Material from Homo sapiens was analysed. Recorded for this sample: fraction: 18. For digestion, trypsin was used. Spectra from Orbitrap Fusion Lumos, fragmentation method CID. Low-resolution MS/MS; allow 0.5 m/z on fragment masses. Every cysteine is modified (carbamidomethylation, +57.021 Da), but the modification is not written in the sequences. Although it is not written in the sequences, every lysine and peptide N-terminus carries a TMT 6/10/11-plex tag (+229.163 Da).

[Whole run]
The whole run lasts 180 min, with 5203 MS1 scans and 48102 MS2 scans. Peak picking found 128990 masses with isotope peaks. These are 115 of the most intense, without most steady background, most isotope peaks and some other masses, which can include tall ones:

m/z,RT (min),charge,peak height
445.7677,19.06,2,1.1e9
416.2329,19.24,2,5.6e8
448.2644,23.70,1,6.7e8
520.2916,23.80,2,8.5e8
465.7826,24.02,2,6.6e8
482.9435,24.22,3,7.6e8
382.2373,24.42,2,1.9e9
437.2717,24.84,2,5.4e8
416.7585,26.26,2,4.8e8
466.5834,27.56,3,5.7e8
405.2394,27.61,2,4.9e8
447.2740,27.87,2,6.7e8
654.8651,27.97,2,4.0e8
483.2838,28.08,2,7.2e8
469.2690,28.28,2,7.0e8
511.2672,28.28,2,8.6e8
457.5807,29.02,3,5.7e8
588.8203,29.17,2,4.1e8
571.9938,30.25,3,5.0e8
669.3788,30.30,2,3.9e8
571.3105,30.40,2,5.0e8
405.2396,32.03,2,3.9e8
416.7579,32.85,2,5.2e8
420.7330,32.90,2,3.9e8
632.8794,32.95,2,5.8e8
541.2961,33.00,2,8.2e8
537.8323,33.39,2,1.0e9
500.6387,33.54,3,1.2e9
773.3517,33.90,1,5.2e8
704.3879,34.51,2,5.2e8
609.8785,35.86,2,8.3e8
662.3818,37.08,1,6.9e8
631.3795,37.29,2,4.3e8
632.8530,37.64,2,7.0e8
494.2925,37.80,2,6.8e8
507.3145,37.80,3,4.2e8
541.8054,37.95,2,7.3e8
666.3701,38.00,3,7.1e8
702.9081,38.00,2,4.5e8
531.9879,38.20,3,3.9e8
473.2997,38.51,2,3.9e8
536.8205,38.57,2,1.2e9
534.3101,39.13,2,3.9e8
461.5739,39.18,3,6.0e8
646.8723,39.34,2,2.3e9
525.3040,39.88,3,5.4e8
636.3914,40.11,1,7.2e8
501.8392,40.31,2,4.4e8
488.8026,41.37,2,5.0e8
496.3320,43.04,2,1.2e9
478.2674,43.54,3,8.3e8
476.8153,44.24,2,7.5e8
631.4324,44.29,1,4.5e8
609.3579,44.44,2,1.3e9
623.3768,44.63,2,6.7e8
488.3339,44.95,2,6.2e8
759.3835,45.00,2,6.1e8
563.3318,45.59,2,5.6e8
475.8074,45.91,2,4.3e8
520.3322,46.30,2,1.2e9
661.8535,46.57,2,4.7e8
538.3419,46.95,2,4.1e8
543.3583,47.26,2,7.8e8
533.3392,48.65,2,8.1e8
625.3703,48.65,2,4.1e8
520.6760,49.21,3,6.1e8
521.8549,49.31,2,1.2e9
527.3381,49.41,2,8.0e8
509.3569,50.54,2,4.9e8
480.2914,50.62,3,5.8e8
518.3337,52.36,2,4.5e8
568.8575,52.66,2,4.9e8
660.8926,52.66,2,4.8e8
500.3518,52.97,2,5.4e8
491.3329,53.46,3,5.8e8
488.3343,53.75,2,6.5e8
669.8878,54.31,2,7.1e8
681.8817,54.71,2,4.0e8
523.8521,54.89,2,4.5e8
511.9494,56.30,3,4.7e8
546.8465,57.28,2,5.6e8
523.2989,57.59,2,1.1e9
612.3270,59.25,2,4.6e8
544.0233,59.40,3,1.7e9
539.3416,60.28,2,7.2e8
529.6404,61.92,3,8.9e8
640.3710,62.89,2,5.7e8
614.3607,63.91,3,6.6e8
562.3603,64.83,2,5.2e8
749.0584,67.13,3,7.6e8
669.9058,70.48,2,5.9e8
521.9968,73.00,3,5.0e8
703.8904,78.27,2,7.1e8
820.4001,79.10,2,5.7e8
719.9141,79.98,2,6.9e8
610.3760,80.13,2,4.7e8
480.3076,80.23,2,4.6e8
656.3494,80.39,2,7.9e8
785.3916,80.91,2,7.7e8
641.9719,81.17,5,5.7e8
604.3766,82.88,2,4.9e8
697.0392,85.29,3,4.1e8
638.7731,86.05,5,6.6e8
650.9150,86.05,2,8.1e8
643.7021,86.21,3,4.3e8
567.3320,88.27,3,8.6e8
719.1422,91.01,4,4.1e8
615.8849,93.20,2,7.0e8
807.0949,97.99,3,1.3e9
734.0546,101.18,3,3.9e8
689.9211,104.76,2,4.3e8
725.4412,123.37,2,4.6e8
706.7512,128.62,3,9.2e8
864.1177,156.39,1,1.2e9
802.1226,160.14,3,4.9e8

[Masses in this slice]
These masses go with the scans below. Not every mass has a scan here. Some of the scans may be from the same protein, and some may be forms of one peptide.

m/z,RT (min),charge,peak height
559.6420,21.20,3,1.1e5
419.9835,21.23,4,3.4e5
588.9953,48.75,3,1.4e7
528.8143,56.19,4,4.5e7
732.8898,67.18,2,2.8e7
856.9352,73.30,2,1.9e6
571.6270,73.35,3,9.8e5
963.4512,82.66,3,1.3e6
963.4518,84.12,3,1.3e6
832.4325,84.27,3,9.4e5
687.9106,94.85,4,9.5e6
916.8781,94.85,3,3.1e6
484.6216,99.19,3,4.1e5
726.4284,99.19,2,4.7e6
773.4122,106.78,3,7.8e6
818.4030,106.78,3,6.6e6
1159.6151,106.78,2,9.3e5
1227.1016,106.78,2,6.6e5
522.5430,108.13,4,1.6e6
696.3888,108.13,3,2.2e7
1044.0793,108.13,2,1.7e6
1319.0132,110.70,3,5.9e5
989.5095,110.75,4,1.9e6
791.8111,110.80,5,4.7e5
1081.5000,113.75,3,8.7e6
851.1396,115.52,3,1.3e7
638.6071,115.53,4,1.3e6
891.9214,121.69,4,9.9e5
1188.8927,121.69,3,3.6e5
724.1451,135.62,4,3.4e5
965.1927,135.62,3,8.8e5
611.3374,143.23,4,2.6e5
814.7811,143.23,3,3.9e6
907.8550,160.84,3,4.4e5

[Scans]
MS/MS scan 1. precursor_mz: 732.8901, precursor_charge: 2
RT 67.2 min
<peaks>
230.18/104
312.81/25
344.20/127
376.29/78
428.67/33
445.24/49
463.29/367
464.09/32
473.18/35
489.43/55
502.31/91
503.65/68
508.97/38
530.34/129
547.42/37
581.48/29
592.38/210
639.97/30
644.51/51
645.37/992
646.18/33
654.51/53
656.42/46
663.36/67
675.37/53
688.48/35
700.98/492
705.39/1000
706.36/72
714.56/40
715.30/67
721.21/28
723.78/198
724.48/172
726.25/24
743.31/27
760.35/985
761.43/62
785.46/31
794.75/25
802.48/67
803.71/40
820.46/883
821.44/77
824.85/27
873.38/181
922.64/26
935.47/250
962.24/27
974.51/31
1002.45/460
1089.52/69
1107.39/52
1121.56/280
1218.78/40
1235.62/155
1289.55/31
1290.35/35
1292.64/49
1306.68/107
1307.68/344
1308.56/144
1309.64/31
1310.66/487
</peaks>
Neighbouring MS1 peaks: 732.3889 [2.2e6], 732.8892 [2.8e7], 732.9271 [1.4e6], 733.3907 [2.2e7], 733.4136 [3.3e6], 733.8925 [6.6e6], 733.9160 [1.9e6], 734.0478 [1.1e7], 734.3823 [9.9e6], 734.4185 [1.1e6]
Peak assignments: 376.29: y1 +K; 463.29: y2 +S; 592.38: y3 +E; 705.39: y4 +I; 820.46: y5 +D; 935.47: y6 +D; 1121.56: y7 +W; 344.20: b1 +N; 530.34: b2 +W; 645.37: b3 +D; 760.35: b4 +D; 873.38: b5 +I; 1002.45: b6 +E; 1089.52: b7 +S; 445.24: y2-H2O; 688.48: y4-NH3; 802.48: y5-H2O; 743.31: b4-NH3; 502.31: a2; 974.51: a6; 723.78: p-H2O 2+; 646.18: b3 isotope; 706.36: y4 isotope; 761.43: b4 isotope; 821.44: y5 isotope
Putative peptide: NWDDIESK - 99%

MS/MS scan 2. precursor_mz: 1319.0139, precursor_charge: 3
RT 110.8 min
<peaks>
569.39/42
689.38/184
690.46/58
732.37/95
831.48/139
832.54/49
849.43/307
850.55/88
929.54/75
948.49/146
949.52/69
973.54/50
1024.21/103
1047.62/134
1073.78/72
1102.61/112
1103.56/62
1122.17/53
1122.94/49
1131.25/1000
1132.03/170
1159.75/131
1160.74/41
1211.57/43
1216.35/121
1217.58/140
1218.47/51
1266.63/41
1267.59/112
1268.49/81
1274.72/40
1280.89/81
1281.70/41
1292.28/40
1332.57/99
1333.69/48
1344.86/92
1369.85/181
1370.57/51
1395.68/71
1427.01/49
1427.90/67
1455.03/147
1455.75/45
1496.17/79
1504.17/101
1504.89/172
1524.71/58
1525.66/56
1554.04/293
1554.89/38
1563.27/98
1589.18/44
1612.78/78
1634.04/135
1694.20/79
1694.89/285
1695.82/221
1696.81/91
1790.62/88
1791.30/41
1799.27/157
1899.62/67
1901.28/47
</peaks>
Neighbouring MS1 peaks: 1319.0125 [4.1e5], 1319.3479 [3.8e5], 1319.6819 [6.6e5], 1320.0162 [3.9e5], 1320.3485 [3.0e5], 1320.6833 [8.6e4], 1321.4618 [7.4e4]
Peak assignments: 689.38: y4; 849.43: y5 +C; 948.49: y6 +V; 1047.62: y7 +V; 1267.59: y9 +GY; 1395.68: y10 +Q; 1524.71: y11 +E; 1694.89: y13 +GL; 1369.85: y21 2+; 1563.27: y25 2+; 1612.78: y26 2+ +V; 1799.27: y29 2+ +PLY; 569.39: b3 +EPL; 732.37: b4 +Y; 831.48: b5 +V; 1102.61: b8 +GVD; 1217.58: b9 +D; 1332.57: b10 +D; 973.54: b14 2+; 1024.21: b15 2+ +T; 1073.78: b16 2+ +V; 1131.25: b17 2+ +D; 1159.75: b18 2+ +G; 1216.35: b19 2+ +L; 1280.89: b20 2+ +E; 1344.86: b21 2+ +Q; 1455.03: b23 2+ +GY; 1504.17: b24 2+ +V; 1634.04: b26 2+ +VC; 1122.17: b17-H2O 2+; 1554.04: b25 2+ or y25-H2O 2+; 1790.62: b29 2+ or y29-NH3 2+; 690.46: y4 isotope; 832.54: b5 isotope; 850.55: y5 isotope; 949.52: y6 isotope; 1103.56: b8 isotope; 1218.47: b9 isotope; 1268.49: y9 isotope; 1333.69: b10 isotope; 1525.66: y11 isotope; 1695.82: y13 isotope
Putative peptide: EPLYVGVDDDKANATVDGLEQGYVVCPSEK - 99%

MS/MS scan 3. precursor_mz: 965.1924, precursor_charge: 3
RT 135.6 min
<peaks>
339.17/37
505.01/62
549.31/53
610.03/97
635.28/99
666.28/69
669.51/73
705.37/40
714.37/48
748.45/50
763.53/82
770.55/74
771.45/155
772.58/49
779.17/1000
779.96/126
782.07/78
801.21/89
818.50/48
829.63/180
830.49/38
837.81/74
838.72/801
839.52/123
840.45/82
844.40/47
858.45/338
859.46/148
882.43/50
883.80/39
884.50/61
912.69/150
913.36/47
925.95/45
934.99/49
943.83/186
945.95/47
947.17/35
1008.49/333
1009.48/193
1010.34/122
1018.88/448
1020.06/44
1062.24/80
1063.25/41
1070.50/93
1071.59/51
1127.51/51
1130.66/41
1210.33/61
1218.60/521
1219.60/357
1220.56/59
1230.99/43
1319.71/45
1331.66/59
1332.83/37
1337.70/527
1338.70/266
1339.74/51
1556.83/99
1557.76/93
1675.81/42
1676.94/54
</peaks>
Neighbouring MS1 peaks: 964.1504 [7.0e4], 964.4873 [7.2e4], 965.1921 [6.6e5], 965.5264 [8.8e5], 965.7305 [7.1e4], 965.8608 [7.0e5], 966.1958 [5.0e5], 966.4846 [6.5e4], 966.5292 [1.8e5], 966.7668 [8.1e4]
Peak assignments: 635.28: y6; 748.45: y7 +I; 1008.49: y9 +PY; 1218.60: y11 +PL; 610.03: y11 2+; 1331.66: y12 +L; 666.28: y12 2+; 1556.83: y14 +PQ; 779.17: y14 2+; 912.69: y17 2+ +GPL; 1018.88: y19 2+ +PD; 1062.24: y20 2+ +S; 771.45: b5; 858.45: b6 +S; 1070.50: b8 +PD; 1127.51: b9 +G; 1337.70: b11 +PL; 782.07: b13 2+ +PQ; 1675.81: b14 +L; 838.72: b14 2+; 943.83: b16 2+ +PL; 1319.71: b11-H2O; 829.63: b14-H2O 2+; 772.58: b5 isotope; 859.46: b6 isotope; 1009.48: y9 isotope; 1071.59: b8 isotope; 1219.60: y11 isotope; 1332.83: y12 isotope; 1338.70: b11 isotope; 1557.76: y14 isotope; 1676.94: b14 isotope
Putative peptide: NVSQLSPDGPLPQLPLPYINSSATR - 90%

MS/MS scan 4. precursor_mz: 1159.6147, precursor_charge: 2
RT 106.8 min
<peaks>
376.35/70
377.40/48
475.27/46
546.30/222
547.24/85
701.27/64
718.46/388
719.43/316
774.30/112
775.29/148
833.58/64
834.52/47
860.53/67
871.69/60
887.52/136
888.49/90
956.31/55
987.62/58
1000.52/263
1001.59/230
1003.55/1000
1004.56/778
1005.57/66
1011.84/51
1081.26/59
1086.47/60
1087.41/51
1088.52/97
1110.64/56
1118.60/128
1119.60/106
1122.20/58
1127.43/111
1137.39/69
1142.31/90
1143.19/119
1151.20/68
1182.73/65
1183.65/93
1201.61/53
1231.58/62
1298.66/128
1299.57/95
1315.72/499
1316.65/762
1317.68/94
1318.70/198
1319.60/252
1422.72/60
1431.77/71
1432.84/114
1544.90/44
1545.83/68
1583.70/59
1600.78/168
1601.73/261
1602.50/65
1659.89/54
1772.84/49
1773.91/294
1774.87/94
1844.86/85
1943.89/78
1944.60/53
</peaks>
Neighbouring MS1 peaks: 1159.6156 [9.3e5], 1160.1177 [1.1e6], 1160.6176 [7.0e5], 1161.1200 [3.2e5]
Peak assignments: 376.35: y1 +K; 475.27: y2 +V; 718.46: y4 +NE; 833.58: y5 +D; 1003.55: y7 +GL; 1118.60: y8 +D; 1231.58: y9 +L; 1318.70: y10 +S; 1431.77: y11 +L; 1544.90: y12 +L; 1772.84: y14 +NN; 546.30: b3 +NSD; 774.30: b5 +NN; 887.52: b6 +L; 1000.52: b7 +L; 1315.72: b10 +SLD; 1600.78: b13 +GLD; 1182.73: b9-H2O; 1183.65: b9-NH3; 1298.66: b10-NH3; 1583.70: b13-NH3; 547.24: b3 isotope; 888.49: b6 isotope; 1004.56: y7 isotope; 1119.60: y8 isotope; 1299.57: b10-NH3 isotope
Putative peptide: NSDNNLLSLDGLDNEVK - 99%

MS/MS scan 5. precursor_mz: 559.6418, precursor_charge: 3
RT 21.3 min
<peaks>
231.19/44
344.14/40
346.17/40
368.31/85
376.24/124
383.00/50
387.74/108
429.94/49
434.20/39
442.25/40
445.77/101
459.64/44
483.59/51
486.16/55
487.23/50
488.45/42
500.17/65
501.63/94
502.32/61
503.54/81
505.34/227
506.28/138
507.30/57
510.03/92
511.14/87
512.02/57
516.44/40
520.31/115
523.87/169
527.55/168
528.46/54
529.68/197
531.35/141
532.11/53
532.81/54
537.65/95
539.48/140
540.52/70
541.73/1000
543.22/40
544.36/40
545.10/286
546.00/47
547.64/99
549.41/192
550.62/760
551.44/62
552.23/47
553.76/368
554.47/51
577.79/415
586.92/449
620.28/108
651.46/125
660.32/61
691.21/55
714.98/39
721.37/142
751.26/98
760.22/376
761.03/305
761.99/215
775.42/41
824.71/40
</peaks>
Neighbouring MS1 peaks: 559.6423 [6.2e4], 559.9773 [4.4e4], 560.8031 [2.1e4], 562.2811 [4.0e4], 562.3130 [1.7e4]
Peak assignments: 376.24: y1 +K; 505.34: y2 +E; 620.28: y3 +D; 721.37: y4 +T; 577.79: y8 2+; 586.92: b8 2+; 520.31: b7-H2O 2+; 651.46: b9 2+ or b3; 553.76: p-H2O 3+
Putative peptide: RHQGTFTDEK - 99%

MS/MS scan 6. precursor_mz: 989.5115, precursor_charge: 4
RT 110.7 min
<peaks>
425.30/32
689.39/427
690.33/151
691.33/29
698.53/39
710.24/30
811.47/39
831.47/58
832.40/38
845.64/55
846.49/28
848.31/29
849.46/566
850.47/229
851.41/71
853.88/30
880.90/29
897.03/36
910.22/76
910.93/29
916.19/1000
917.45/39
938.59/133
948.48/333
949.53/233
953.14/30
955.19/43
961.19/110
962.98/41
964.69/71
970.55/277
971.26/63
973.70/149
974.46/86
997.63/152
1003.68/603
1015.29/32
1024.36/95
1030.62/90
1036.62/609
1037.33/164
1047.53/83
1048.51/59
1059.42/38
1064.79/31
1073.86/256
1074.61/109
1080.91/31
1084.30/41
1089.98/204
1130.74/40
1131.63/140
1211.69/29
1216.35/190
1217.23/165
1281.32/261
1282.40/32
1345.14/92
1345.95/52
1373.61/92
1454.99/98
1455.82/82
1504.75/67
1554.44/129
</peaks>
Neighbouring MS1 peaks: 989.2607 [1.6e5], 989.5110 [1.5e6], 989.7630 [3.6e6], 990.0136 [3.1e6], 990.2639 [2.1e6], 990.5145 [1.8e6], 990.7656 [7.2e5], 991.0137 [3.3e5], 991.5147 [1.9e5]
The same neutral mass as scan 2, in a different charge state and at about the same time. Recurring here: scan 2's b16 2+, b19 2+, b21 2+, b23 2+, y4, y5, y6 and y7.
Peak assignments: 689.39: y4; 849.46: y5 +C; 425.30: y5 2+; 948.48: y6 +V; 1047.53: y7 +V; 698.53: y10 2+ +QGY; 955.19: y15 2+; 845.64: b11 2+; 880.90: b12 2+ +A; 973.70: b14 2+ +NA; 1024.36: b15 2+ +T; 1073.86: b16 2+ +V; 1216.35: b19 2+ +DGL; 1345.14: b21 2+ +EQ; 1373.61: b22 2+ +G; 1454.99: b23 2+ +Y; 1030.62: y7-NH3; 690.33: y4 isotope; 850.47: y5 isotope; 949.53: y6 isotope; 1048.51: y7 isotope
Putative peptide: EPLYVGVDDDKANATVDGLEQGYVVCPSEK - 99%

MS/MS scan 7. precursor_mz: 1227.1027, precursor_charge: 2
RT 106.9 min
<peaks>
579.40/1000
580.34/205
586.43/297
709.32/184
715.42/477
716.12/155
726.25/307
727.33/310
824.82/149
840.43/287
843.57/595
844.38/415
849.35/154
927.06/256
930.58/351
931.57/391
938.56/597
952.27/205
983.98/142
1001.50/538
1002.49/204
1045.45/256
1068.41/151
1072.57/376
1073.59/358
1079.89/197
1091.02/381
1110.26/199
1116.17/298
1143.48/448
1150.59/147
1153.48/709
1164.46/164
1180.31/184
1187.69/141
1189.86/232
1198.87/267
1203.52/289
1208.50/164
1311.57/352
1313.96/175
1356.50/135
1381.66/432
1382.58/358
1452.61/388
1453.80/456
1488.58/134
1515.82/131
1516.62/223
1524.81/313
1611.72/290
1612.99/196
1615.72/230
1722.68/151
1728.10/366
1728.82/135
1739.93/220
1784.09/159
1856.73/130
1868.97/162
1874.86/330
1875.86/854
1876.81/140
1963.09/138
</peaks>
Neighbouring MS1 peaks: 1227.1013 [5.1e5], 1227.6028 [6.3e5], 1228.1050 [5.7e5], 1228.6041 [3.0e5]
Peak assignments: 579.40: y4; 726.25: y5 +F; 938.56: y7 +VL; 1381.66: y11; 1452.61: y12 +A; 727.33: y12 2+; 586.43: b3 +QVE; 715.42: b4 +E; 843.57: b5 +Q; 930.58: b6 +S; 1001.50: b7 +A; 1072.57: b8 +A; 1143.48: b9 +A; 1515.82: b12 +NEE; 1728.10: b14 +VL; 1874.86: b15 +F; 709.32: y5-NH3; 580.34: y4 isotope; 844.38: b5 isotope; 1002.49: b7 isotope; 1382.58: y11 isotope
Putative peptide: QVEEQSAAANEEVLFPFCR - 99%

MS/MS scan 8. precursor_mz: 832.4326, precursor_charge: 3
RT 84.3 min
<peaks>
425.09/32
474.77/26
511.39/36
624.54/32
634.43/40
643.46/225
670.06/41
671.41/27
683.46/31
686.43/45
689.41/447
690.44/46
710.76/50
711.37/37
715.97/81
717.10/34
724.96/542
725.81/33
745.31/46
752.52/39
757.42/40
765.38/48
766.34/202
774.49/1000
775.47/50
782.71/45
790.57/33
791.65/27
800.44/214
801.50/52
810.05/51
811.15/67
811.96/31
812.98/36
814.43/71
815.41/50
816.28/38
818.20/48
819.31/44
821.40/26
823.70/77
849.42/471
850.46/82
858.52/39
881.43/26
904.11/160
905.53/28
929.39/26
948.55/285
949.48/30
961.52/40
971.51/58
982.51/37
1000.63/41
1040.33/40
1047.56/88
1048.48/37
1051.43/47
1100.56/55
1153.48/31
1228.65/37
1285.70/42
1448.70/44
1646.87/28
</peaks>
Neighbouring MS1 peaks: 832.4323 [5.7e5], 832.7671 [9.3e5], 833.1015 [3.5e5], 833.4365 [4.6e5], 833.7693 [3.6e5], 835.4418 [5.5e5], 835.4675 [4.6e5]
Relative to scan 6, the neutral mass is about 1459.74 Da lighter. Shared peaks include that scan's y4, y5, y6 and y7. Shifted by that mass, divided by the ion's charge: that scan's b22 2+ to 643.46 (b11 2+ here), b23 2+ to 724.96 (b12 2+ here).
Peak assignments: 689.41: y4; 849.42: y5 +C; 948.55: y6 +V; 474.77: y6 2+; 1047.56: y7 +V; 905.53: y14 2+; 686.43: b5; 858.52: b7 +DG; 971.51: b8 +L; 1100.56: b9 +E; 1228.65: b10 +Q; 1285.70: b11 +G; 643.46: b11 2+; 1448.70: b12 +Y; 724.96: b12 2+; 774.49: b13 2+ +V; 1646.87: b14 +V; 904.11: b15 2+ +C; 671.41: y4-H2O; 715.97: b12-H2O 2+; 765.38: b13-H2O 2+; 690.44: y4 isotope; 850.46: y5 isotope; 949.48: y6 isotope; 1048.48: y7 isotope
Putative peptide: ANATVDGLEQGYVVCPSEK - 99%

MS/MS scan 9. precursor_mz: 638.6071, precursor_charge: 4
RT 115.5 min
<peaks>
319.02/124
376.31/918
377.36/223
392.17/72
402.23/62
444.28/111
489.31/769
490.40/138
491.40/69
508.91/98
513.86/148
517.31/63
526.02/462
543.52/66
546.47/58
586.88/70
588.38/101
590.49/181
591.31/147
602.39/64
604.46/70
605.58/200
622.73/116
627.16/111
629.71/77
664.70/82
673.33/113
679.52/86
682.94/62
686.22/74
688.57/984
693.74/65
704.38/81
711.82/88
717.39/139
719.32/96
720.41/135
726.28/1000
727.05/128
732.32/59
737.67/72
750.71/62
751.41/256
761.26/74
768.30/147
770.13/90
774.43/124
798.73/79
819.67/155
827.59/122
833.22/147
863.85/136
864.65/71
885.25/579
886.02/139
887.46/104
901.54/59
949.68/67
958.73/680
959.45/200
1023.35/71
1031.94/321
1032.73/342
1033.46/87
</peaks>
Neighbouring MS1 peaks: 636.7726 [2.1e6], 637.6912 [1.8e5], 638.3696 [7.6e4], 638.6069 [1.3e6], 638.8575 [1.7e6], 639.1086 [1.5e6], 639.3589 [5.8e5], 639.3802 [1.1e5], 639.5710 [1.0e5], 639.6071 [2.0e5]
Peak assignments: 376.31: y1 +K; 489.31: y2 +I; 319.02: y3 2+ +F; 686.22: y7 2+; 751.41: y8 2+ +M; 833.22: y9 2+ +Y; 444.28: b2 +TI; 543.52: b3 +V; 887.46: b6 +TNE; 526.02: b7 2+ +Y; 770.13: b9 2+ +MK; 827.59: b10 2+ +D; 885.25: b11 2+ +D; 958.73: b12 2+ +F; 1031.94: b13 2+ +F; 949.68: b12-H2O 2+; 377.36: y1 isotope; 490.40: y2 isotope
Putative peptide: TIVTNEYMKDDFFIK - 99%

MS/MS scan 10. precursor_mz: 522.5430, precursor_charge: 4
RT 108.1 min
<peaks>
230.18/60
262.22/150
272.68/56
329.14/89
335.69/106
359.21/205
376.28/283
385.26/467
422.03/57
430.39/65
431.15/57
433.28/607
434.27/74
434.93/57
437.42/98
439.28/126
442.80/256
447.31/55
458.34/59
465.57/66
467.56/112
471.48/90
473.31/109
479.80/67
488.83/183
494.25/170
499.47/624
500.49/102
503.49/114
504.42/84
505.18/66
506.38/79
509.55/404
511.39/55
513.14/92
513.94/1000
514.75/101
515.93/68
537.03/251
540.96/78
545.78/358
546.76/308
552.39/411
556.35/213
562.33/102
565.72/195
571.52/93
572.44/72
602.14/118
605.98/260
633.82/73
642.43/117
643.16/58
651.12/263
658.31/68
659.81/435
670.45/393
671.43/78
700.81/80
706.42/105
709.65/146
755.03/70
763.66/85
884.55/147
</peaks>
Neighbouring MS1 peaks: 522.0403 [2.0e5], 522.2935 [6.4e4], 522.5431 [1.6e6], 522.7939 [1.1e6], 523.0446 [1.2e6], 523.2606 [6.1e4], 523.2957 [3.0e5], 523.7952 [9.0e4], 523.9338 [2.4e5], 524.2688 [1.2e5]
Peak assignments: 376.28: y1 +K; 433.28: y2 +G; 562.33: y3 +E; 439.28: y6 2+ +NSN; 488.83: y7 2+ +V; 545.78: y8 2+ +N; 659.81: y10 2+ +DL; 709.65: y11 2+ +V; 329.14: b1 +V; 670.45: b4 +PPF; 884.55: b6 +VD; 499.47: b7 2+ +L; 556.35: b8 2+ +N; 605.98: b9 2+ +V; 706.42: b11 2+ +NS; 359.21: y1-NH3; 658.31: y4-H2O; 642.43: a4; 763.66: b12 2+ or y5; 434.27: y2 isotope; 671.43: b4 isotope
Putative peptide: VPPFVDLNVNSNEGK - 99%

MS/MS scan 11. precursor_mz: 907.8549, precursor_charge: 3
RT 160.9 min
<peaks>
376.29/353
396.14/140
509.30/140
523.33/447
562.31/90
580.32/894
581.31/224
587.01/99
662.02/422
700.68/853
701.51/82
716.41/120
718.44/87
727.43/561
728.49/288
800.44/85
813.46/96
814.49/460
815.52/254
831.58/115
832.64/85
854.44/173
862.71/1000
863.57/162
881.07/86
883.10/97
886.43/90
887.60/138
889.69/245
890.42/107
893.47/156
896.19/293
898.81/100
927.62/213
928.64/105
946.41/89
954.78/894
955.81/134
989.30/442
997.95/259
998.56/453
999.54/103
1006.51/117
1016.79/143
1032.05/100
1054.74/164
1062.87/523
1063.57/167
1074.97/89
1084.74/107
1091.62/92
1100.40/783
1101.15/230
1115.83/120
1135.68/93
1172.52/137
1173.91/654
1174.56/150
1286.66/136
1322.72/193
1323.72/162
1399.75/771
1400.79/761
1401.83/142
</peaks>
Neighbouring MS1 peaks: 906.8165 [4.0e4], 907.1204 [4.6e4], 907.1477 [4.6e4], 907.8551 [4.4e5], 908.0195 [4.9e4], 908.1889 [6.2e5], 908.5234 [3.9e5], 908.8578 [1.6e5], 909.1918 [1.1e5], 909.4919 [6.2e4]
Peak assignments: 376.29: y1 +K; 523.33: y2 +F; 580.32: y3 +G; 727.43: y4 +F; 814.49: y5 +S; 927.62: y6 +L; 998.56: y7 +A; 1322.72: y10 +PQV; 662.02: y10 2+; 718.44: y11 2+ +L; 831.58: b5; 1172.52: b8 +NNL; 1286.66: b9 +N; 1399.75: b10 +L; 700.68: b10 2+; 862.71: b13 2+ +PQV; 954.78: b15 2+ +AL; 1100.40: b18 2+ +SFG; 1173.91: b19 2+ +F; 562.31: y3-H2O; 989.30: b16-H2O 2+; 1062.87: b17-H2O 2+; 581.31: y3 isotope; 728.49: y4 isotope; 815.52: y5 isotope; 928.64: y6 isotope; 999.54: y7 isotope; 1323.72: y10 isotope; 1400.79: b10 isotope
Putative peptide: QIFNVNNLNLPQVALSFGFK - 99%

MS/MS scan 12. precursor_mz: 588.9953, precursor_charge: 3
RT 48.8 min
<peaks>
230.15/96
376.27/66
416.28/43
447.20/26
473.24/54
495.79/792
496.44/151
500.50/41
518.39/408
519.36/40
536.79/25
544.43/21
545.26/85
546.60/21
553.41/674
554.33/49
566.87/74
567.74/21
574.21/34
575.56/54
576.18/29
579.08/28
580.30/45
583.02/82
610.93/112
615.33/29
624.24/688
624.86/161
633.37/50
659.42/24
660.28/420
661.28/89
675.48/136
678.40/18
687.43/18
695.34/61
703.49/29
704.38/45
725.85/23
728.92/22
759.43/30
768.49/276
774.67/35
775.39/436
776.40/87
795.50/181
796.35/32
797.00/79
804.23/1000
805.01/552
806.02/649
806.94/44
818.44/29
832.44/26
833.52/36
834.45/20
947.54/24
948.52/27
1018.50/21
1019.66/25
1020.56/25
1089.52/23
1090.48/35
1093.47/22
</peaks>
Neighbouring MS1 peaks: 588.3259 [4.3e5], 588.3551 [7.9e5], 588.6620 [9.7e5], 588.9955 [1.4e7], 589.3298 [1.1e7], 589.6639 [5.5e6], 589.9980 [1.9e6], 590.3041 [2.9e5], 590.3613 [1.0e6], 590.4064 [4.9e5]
Peak assignments: 376.27: y1 +K; 518.39: y3 +AA; 633.37: y4 +D; 495.79: y5 2+ +K; 553.41: y6 2+ +D; 610.93: y7 2+ +D; 675.48: y8 2+ +E; 416.28: b1 +W; 545.26: b2 +E; 660.28: b3 +D; 775.39: b4 +D; 566.87: b5 2+ +K; 624.24: b6 2+ +D; 695.34: b8 2+ +AA; 583.02: p-H2O 3+; 519.36: y3 isotope; 661.28: b3 isotope; 776.40: b4 isotope
Putative peptide: WEDDKDAAK - 99%

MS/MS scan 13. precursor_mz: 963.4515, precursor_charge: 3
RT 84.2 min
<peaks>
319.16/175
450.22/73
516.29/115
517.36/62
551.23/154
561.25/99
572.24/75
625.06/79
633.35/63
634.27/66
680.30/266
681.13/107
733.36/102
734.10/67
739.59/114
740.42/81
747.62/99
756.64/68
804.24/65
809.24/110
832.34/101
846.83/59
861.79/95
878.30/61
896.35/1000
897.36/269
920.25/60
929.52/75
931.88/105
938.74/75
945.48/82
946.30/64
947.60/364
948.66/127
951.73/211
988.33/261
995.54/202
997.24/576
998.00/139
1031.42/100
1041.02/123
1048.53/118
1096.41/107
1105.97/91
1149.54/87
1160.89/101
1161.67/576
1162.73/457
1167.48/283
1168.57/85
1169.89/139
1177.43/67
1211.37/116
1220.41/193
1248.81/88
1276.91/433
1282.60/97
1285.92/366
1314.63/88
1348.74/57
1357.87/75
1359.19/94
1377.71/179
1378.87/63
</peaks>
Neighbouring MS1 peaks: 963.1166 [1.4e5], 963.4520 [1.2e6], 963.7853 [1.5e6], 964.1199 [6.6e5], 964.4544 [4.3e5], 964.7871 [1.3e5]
Peak assignments: 319.16: y3 +GSR; 450.22: y4 +M; 551.23: y5 +T; 680.30: y6 +E; 809.24: y7 +E; 896.35: y8 +S; 995.54: y9 +V; 1167.48: y11 +GD; 1282.60: y12 +N[Deamidated]; 756.64: y14 2+ +TQ; 633.35: b4; 1048.53: b8; 1161.67: b9 +L; 1248.81: b10 +S; 1377.71: b11 +E; 861.79: b14 2+ +TQN[Deamidated]; 997.24: b17 2+ +GDV; 1169.89: b20 2+ +SEE; 1220.41: b21 2+ +T; 1285.92: b22 2+ +M; 1357.87: b24 2+ +GS; 878.30: y8-H2O; 1149.54: y11-H2O; 929.52: b7-H2O; 1276.91: b22-H2O 2+; 1348.74: b24-H2O 2+; 947.60: b16 2+ or b7; 681.13: y6 isotope; 897.36: y8 isotope; 1162.73: b9 isotope; 1168.57: y11 isotope; 1378.87: b11 isotope
Putative peptide: FQGASNLTLSETQN[Deamidated]GDVSEETMGSR - 95%

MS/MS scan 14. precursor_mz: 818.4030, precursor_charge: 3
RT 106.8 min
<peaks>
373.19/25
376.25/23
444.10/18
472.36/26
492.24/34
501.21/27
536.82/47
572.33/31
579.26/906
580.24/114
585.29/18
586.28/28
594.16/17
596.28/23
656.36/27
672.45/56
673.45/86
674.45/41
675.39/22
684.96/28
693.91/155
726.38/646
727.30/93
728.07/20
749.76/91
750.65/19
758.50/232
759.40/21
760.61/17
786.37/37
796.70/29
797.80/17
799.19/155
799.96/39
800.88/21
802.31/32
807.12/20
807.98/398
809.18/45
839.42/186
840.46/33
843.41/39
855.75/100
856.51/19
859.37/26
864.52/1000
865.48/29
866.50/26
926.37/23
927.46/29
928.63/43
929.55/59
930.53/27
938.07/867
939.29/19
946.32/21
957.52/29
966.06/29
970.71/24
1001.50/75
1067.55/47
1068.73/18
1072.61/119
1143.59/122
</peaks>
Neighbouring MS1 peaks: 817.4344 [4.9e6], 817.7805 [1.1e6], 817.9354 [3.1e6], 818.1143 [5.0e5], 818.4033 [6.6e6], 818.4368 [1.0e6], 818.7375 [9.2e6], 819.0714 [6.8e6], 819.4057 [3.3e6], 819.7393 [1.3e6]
The same neutral mass as scan 7, at another charge and at about the same time. Recurring here: scan 7's b3, b5, b7, b8, b9, y4 and y5.
Peak assignments: 579.26: y4; 726.38: y5 +F; 839.42: y6 +L; 1067.55: y8 +EV; 586.28: b3 +QVE; 843.41: b5 +EQ; 1001.50: b7 +SA; 1072.61: b8 +A; 1143.59: b9 +A; 572.33: b9 2+; 693.91: b11 2+ +NE; 758.50: b12 2+ +E; 807.98: b13 2+ +V; 864.52: b14 2+ +L; 938.07: b15 2+ +F; 749.76: b12-H2O 2+ or b12-NH3 2+; 580.24: y4 isotope; 727.30: y5 isotope; 840.46: y6 isotope; 1068.73: y8 isotope
Putative peptide: QVEEQSAAANEEVLFPFCR - 99%

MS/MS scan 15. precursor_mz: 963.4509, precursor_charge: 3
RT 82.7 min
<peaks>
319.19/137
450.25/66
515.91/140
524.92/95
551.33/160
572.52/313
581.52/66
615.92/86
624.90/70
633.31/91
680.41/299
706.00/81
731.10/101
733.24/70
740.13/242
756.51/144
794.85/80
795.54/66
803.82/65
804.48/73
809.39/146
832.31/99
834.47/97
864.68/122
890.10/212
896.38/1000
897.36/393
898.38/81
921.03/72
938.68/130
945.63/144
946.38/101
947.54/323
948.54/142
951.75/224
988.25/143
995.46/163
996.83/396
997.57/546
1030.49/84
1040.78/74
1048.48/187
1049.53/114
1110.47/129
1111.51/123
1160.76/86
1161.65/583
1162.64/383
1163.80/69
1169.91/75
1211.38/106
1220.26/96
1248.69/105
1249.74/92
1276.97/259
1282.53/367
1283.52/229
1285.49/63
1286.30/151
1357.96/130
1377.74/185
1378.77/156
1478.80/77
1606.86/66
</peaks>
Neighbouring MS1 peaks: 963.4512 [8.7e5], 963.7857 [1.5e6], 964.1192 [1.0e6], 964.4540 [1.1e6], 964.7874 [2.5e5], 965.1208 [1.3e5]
The same precursor as scan 13, but 2 min earlier. Shared peaks include scan 13's y4, y5, y6, y7, y8, y9, y12 and y14 2+.
Peak assignments: 319.19: y3 +GSR; 450.25: y4 +M; 551.33: y5 +T; 680.41: y6 +E; 809.39: y7 +E; 896.38: y8 +S; 995.46: y9 +V; 1110.47: y10 +D; 1282.53: y12 +N[Deamidated]G; 706.00: y13 2+ +Q; 756.51: y14 2+ +T; 864.68: y16 2+ +SE; 921.03: y17 2+ +L; 834.47: b6; 1048.48: b8 +LT; 524.92: b8 2+; 1161.65: b9 +L; 581.52: b9 2+; 1248.69: b10 +S; 624.90: b10 2+; 1377.74: b11 +E; 1478.80: b12 +T; 740.13: b12 2+; 1606.86: b13 +Q; 803.82: b13 2+; 890.10: b15 2+ +N[Deamidated]G; 996.83: b17 2+ +DV; 1040.78: b18 2+ +S; 1220.26: b21 2+ +EET; 1285.49: b22 2+ +M; 1357.96: b24 2+ +GS; 1030.49: b8-H2O; 731.10: b12-H2O 2+; 794.85: b13-H2O 2+; 938.68: b16-H2O 2+; 988.25: b17-H2O 2+; 1160.76: b20-H2O 2+; 947.54: b7 or b16 2+; 897.36: y8 isotope; 1049.53: b8 isotope; 1162.64: b9 isotope; 1249.74: b10 isotope; 1283.52: y12 isotope; 1378.77: b11 isotope
Putative peptide: FQGASNLTLSETQN[Deamidated]GDVSEETMGSR - 98%

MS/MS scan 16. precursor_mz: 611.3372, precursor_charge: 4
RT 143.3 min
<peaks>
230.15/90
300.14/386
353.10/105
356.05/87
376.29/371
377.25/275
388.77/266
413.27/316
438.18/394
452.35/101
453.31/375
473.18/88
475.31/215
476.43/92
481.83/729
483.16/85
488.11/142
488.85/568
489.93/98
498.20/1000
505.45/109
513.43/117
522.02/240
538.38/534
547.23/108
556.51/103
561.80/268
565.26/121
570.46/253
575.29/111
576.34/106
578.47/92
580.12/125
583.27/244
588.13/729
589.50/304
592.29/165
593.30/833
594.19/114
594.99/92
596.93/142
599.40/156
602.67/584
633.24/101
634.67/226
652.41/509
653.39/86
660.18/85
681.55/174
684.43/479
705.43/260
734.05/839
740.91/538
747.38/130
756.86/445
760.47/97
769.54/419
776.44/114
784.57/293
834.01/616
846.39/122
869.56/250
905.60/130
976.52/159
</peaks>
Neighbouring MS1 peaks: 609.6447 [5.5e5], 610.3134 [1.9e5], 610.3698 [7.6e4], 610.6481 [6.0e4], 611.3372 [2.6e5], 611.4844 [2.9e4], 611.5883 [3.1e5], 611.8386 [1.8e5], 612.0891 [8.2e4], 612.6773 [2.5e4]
Peak assignments: 760.47: y4; 481.83: y6 2+ +SD; 538.38: y7 2+ +L; 588.13: y8 2+ +V; 652.41: y9 2+ +E; 734.05: y10 2+ +Y; 769.54: y11 2+ +A; 834.01: y12 2+ +E; 556.51: y12 3+; 869.56: y13 2+ +A; 592.29: b3 +FSQ; 705.43: b4 +L; 776.44: b5 +A; 905.60: b6 +E; 976.52: b7 +A; 570.46: b8 2+ +Y; 684.43: b10 2+ +EV; 740.91: b11 2+ +L; 784.57: b12 2+ +S; 575.29: b3-NH3
Putative peptide: FSQLAEAYEVLSDEVKR - 99%

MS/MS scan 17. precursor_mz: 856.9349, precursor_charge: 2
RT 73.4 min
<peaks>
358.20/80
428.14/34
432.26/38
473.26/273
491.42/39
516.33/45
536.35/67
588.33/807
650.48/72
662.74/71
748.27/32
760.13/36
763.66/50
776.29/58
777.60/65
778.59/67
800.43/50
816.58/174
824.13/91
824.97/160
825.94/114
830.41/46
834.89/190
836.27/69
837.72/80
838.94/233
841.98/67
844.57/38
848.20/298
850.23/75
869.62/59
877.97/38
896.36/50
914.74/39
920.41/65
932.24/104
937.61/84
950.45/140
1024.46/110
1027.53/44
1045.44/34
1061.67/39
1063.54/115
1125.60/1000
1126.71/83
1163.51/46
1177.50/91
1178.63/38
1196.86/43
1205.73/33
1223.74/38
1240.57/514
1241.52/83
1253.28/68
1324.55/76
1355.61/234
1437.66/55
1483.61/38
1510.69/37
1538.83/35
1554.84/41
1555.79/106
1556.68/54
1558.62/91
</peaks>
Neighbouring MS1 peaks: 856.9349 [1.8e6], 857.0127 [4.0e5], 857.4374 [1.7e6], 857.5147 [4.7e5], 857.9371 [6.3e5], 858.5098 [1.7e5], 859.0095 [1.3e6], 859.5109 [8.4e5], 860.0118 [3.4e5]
Peak assignments: 536.35: y4; 650.48: y5 +N; 937.61: y8 +SSI; 1024.46: y9 +S; 1125.60: y10 +T; 1240.57: y11 +D; 1355.61: y12 +D; 358.20: b1 +Q; 473.26: b2 +D; 588.33: b3 +D; 776.29: b5 +TS; 950.45: b7 +SS; 1063.54: b8 +I; 1177.50: b9 +N; 1324.55: b10 +F; 1437.66: b11 +L; 1538.83: b12 +T; 920.41: y8-NH3; 1045.44: b8-H2O; 748.27: a5; 848.20: p-H2O 2+; 1126.71: y10 isotope; 1178.63: b9 isotope; 1241.52: y11 isotope
Putative peptide: QDDTSSSINFLTR - 99%

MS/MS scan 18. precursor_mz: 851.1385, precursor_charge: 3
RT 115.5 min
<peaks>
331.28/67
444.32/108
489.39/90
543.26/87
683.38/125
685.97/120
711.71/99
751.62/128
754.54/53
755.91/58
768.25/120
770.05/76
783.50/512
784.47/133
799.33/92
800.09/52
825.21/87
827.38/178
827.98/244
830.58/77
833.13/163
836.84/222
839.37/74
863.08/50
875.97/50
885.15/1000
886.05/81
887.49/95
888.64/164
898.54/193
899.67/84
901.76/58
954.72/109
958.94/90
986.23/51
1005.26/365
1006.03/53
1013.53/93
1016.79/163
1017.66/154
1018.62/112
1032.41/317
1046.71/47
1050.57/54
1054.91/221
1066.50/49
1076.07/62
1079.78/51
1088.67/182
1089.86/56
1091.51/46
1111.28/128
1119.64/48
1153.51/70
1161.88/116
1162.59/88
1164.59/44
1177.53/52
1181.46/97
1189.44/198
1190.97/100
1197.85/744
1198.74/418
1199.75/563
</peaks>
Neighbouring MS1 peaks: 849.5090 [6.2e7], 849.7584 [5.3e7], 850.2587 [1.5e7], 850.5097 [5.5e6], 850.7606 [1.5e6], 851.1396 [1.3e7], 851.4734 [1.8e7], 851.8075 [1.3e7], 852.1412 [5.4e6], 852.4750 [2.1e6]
The same neutral mass as scan 9, at another charge and at about the same time. The peaks in common include that scan's b10 2+, b11 2+, b12 2+, b13 2+, y2, y7 2+, y8 2+ and y9 2+.
Peak assignments: 489.39: y2 +IK; 783.50: y4 +FF; 898.54: y5 +D; 1013.53: y6 +D; 685.97: y7 2+ +K; 751.62: y8 2+ +M; 833.13: y9 2+ +Y; 954.72: y11 2+ +NE; 1005.26: y12 2+ +T; 1054.91: y13 2+ +V; 1111.28: y14 2+ +I; 331.28: b1 +T; 444.32: b2 +I; 543.26: b3 +V; 887.49: b6 +TNE; 1050.57: b7 +Y; 1181.46: b8 +M; 770.05: b9 2+ +K; 827.38: b10 2+ +D; 885.15: b11 2+ +D; 958.94: b12 2+ +F; 1032.41: b13 2+ +F; 1088.67: b14 2+ +I; 888.64: y10-H2O 2+; 1164.59: b8-NH3; 875.97: b11-H2O 2+; 784.47: y4 isotope; 899.67: y5 isotope
Putative peptide: TIVTNEYMKDDFFIK - 99%

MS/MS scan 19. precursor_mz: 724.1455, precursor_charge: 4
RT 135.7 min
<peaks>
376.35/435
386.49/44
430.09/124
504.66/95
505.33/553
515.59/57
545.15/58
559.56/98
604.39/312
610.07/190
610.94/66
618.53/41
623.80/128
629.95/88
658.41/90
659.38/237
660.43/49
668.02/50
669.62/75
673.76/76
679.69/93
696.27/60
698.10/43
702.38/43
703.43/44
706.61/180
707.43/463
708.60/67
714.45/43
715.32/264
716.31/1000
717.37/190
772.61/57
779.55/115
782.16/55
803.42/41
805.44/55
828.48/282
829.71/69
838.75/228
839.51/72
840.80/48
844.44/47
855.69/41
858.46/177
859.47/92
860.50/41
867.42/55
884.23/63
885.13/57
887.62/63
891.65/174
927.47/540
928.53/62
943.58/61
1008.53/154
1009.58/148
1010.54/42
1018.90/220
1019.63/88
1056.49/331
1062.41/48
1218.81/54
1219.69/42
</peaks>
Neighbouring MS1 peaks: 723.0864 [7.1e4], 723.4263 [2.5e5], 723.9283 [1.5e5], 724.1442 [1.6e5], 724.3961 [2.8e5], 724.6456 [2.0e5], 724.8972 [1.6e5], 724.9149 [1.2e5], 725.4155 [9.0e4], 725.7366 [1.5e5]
The same neutral mass as scan 3, at another charge and at about the same time. Shared peaks include that scan's b6, b13 2+, b14 2+, b16 2+, y9, y11, y11 2+ and y19 2+.
Peak assignments: 1008.53: y9; 1218.81: y11 +PL; 610.07: y11 2+; 884.23: y16 2+; 1018.90: y19 2+ +PDG; 658.41: b4; 858.46: b6 +LS; 782.16: b13 2+; 838.75: b14 2+ +L; 943.58: b16 2+ +PL; 859.47: b6 isotope; 1219.69: y11 isotope
Putative peptide: NVSQLSPDGPLPQLPLPYINSSATR - 90%

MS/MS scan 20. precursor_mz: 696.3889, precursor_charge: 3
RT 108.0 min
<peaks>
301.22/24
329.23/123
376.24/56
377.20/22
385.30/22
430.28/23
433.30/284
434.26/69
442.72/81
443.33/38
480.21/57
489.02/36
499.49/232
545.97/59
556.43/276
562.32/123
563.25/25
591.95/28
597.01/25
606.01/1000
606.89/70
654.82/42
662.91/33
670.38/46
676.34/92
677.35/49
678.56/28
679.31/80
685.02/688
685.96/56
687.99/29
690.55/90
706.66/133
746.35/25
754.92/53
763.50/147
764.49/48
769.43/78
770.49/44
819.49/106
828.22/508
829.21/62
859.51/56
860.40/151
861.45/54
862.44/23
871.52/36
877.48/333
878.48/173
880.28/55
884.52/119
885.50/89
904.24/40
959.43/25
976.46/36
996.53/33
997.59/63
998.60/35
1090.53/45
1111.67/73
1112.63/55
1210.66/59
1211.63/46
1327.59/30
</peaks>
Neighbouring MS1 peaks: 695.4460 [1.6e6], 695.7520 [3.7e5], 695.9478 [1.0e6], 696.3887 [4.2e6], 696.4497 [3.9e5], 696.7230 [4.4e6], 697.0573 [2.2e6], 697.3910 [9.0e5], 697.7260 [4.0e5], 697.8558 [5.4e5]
Same neutral mass as scan 10, at another charge and at about the same time. Recurring here: that scan's b7 2+, b8 2+, b9 2+, b11 2+, y1, y2, y3 and y8 2+.
Peak assignments: 376.24: y1 +K; 433.30: y2 +G; 562.32: y3 +E; 676.34: y4 +N; 877.48: y6 +NS; 976.46: y7 +V; 1090.53: y8 +N; 545.97: y8 2+; 329.23: b1 +V; 670.38: b4 +PPF; 769.43: b5 +V; 884.52: b6 +D; 442.72: b6 2+; 997.59: b7 +L; 499.49: b7 2+; 1111.67: b8 +N; 556.43: b8 2+; 1210.66: b9 +V; 606.01: b9 2+; 662.91: b10 2+ +N; 706.66: b11 2+ +S; 828.22: b13 2+ +NE; 746.35: y5-NH3; 859.51: y6-H2O; 860.40: y6-NH3; 301.22: a1; 763.50: y5 or b12 2+; 690.55: p-H2O 3+; 434.26: y2 isotope; 563.25: y3 isotope; 677.35: y4 isotope; 770.49: b5 isotope; 861.45: y6-NH3 isotope; 878.48: y6 isotope; 998.60: b7 isotope; 1112.63: b8 isotope; 1211.63: b9 isotope
Putative peptide: VPPFVDLNVNSNEGK - 99%

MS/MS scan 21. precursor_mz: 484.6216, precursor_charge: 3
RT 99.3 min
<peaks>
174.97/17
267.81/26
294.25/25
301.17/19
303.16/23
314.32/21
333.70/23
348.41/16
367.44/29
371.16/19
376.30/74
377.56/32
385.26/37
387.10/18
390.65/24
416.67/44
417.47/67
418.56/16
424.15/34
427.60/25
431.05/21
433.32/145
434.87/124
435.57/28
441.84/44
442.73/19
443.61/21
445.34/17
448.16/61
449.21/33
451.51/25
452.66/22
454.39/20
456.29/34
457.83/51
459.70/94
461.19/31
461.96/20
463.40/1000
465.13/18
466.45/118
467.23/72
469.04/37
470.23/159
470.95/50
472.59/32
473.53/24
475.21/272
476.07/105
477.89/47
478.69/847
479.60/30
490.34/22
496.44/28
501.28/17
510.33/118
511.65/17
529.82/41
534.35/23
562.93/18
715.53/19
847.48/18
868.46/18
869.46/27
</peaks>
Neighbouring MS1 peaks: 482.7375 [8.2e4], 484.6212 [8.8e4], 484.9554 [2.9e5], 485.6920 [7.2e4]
Peak assignments: 376.30: y1 +K; 433.32: y2 +G; 534.35: y3 +T; 459.70: b6 2+; 510.33: b7 2+ +T; 478.69: p-H2O 3+
Putative peptide: IDEFLATGK - 98%

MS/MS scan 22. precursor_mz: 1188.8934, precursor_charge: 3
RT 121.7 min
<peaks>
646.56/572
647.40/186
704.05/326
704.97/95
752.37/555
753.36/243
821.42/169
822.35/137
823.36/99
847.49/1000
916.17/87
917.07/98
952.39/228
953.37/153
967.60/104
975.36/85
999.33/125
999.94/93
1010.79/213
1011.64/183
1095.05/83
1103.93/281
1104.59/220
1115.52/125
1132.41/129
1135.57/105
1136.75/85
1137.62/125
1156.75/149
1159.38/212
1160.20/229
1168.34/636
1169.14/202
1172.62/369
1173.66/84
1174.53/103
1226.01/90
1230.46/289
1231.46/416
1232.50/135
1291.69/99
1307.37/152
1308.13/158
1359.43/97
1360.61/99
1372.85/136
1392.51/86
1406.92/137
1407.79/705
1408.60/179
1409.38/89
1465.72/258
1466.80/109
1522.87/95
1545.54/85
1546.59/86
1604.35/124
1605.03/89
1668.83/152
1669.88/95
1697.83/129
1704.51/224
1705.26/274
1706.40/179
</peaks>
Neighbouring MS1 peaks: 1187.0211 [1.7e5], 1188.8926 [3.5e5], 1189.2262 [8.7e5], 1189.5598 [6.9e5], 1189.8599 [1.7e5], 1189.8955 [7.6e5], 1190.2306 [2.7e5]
Peak assignments: 821.42: y5; 1291.69: y7 +LK; 646.56: y7 2+; 1406.92: y8 +D; 704.05: y8 2+; 1668.83: y10 +FD; 1010.79: y13 2+ +STY; 1103.93: y15 2+ +GE; 1168.34: y16 2+ +E; 1226.01: y17 2+ +D; 1307.37: y18 2+ +Y; 752.37: b4; 952.39: b6 +AE; 1115.52: b7 +Y; 1230.46: b8 +D; 1359.43: b9 +E; 1545.54: b11 +GE; 1137.62: b17 2+; 1372.85: b19 2+ +LK; 1465.72: b21 2+ +GE; 753.36: b4 isotope; 953.37: b6 isotope; 1360.61: b9 isotope; 1546.59: b11 isotope; 1669.88: y10 isotope
Putative peptide: EMFDAEYDEGESTYFDDLKGEMQK - 99%

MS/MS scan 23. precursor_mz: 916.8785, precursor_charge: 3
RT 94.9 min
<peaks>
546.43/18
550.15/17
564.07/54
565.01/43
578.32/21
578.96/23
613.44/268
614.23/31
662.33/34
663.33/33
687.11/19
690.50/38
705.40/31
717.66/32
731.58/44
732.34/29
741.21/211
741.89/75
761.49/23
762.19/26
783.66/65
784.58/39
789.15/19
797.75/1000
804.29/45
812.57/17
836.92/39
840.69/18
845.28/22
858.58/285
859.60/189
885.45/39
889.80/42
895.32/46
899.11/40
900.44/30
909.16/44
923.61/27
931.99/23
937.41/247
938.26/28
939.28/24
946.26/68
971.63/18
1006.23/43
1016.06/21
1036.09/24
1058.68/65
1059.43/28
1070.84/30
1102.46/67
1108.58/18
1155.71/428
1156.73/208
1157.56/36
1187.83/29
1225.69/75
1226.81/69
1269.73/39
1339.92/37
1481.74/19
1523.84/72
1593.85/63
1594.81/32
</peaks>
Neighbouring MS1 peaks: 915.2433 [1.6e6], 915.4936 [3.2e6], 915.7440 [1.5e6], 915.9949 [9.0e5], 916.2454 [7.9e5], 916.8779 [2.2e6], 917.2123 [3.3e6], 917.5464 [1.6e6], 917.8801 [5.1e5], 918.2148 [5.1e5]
Peak assignments: 546.43: y3 +GLK; 690.50: y5 +GS; 761.49: y6 +A; 858.58: y7 +P; 971.63: y8 +L; 1155.71: y10 +PS; 578.32: y10 2+; 1339.92: y12 +AL; 1523.84: y14 +PS; 1225.69: b7; 613.44: b7 2+; 741.21: b10 2+ +PSA; 1593.85: b11 +L; 946.26: b14 2+ +PSL; 923.61: b4-H2O; 797.75: b11 2+ or y20 3+; 937.41: b14-H2O 2+ or b14-NH3 2+; 859.60: y7 isotope; 1156.73: y10 isotope; 1226.81: b7 isotope; 1594.81: b11 isotope
Putative peptide: EKPQANVPSALPSLPAGSGLK - 99%

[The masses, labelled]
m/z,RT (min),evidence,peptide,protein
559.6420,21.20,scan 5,RHQGTFTDEK,SMARCC1
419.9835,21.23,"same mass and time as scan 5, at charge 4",RHQGTFTDEK,SMARCC1
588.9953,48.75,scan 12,WEDDKDAAK,BMS1
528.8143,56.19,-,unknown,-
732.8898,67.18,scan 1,NWDDIESK,CEP170 (or a close relative)
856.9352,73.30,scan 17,QDDTSSSINFLTR,POLB
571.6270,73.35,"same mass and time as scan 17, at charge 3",QDDTSSSINFLTR,POLB
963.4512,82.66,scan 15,FQGASNLTLSETQN[Deamidated]GDVSEETMGSR,DDX18
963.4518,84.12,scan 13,FQGASNLTLSETQN[Deamidated]GDVSEETMGSR,DDX18
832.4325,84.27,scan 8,ANATVDGLEQGYVVCPSEK,DDX18
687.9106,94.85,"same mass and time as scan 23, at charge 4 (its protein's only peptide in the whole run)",EKPQANVPSALPSLPAGSGLK,CFDP1 (rests on one peptide)
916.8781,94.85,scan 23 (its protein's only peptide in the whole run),EKPQANVPSALPSLPAGSGLK,CFDP1 (rests on one peptide)
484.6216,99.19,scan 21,IDEFLATGK,POLB
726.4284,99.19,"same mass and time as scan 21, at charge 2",IDEFLATGK,POLB
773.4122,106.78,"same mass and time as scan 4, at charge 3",NSDNNLLSLDGLDNEVK,TRAPPC8
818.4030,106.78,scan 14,QVEEQSAAANEEVLFPFCR,CEP170
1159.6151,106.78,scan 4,NSDNNLLSLDGLDNEVK,TRAPPC8
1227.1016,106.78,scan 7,QVEEQSAAANEEVLFPFCR,CEP170
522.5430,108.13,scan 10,VPPFVDLNVNSNEGK,DDX18
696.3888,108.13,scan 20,VPPFVDLNVNSNEGK,DDX18
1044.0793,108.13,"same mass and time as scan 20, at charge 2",VPPFVDLNVNSNEGK,DDX18
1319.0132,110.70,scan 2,EPLYVGVDDDKANATVDGLEQGYVVCPSEK,DDX18
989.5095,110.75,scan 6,EPLYVGVDDDKANATVDGLEQGYVVCPSEK,DDX18
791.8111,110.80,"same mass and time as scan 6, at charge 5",EPLYVGVDDDKANATVDGLEQGYVVCPSEK,DDX18
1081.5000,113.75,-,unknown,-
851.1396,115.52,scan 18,TIVTNEYMKDDFFIK,PITPNB
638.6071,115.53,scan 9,TIVTNEYMKDDFFIK,PITPNB
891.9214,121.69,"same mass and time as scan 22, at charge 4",EMFDAEYDEGESTYFDDLKGEMQK,BMS1
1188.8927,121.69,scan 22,EMFDAEYDEGESTYFDDLKGEMQK,BMS1
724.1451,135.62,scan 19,NVSQLSPDGPLPQLPLPYINSSATR,TRAPPC8
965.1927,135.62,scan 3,NVSQLSPDGPLPQLPLPYINSSATR,TRAPPC8
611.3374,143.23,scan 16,FSQLAEAYEVLSDEVKR,DNAJA3
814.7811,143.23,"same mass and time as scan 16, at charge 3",FSQLAEAYEVLSDEVKR,DNAJA3
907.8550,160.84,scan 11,QIFNVNNLNLPQVALSFGFK,DDX18

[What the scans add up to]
- Scans 1, 7 and 14: 2 peptides of Centrosomal protein of 170 kDa (CEP170, Q5SW79). These scans cover residues 218-236 and 1449-1456 of its 1584 residues. 1 of the peptides could also come from a close relative.
- Scans 2, 6, 8, 10, 11, 13, 15 and 20: 5 peptides of ATP-dependent RNA helicase DDX18 (DDX18, Q9NVP1). These scans cover residues 27-51, 382-411 and 597-631 of its 670 residues.
- Scans 3, 4 and 19: 2 peptides of Trafficking protein particle complex subunit 8 (TRAPPC8, Q9Y2L5). These scans cover residues 272-288 and 652-676 of its 1435 residues.
- Scans 12 and 22: 2 peptides of Ribosome biogenesis protein BMS1 homolog (BMS1, Q14692). These scans cover residues 763-771 and 834-857 of its 1282 residues.
- Scans 17 and 21: 2 peptides of DNA polymerase beta (POLB, P06746). These scans cover residues 73-81 and 90-102 of its 335 residues.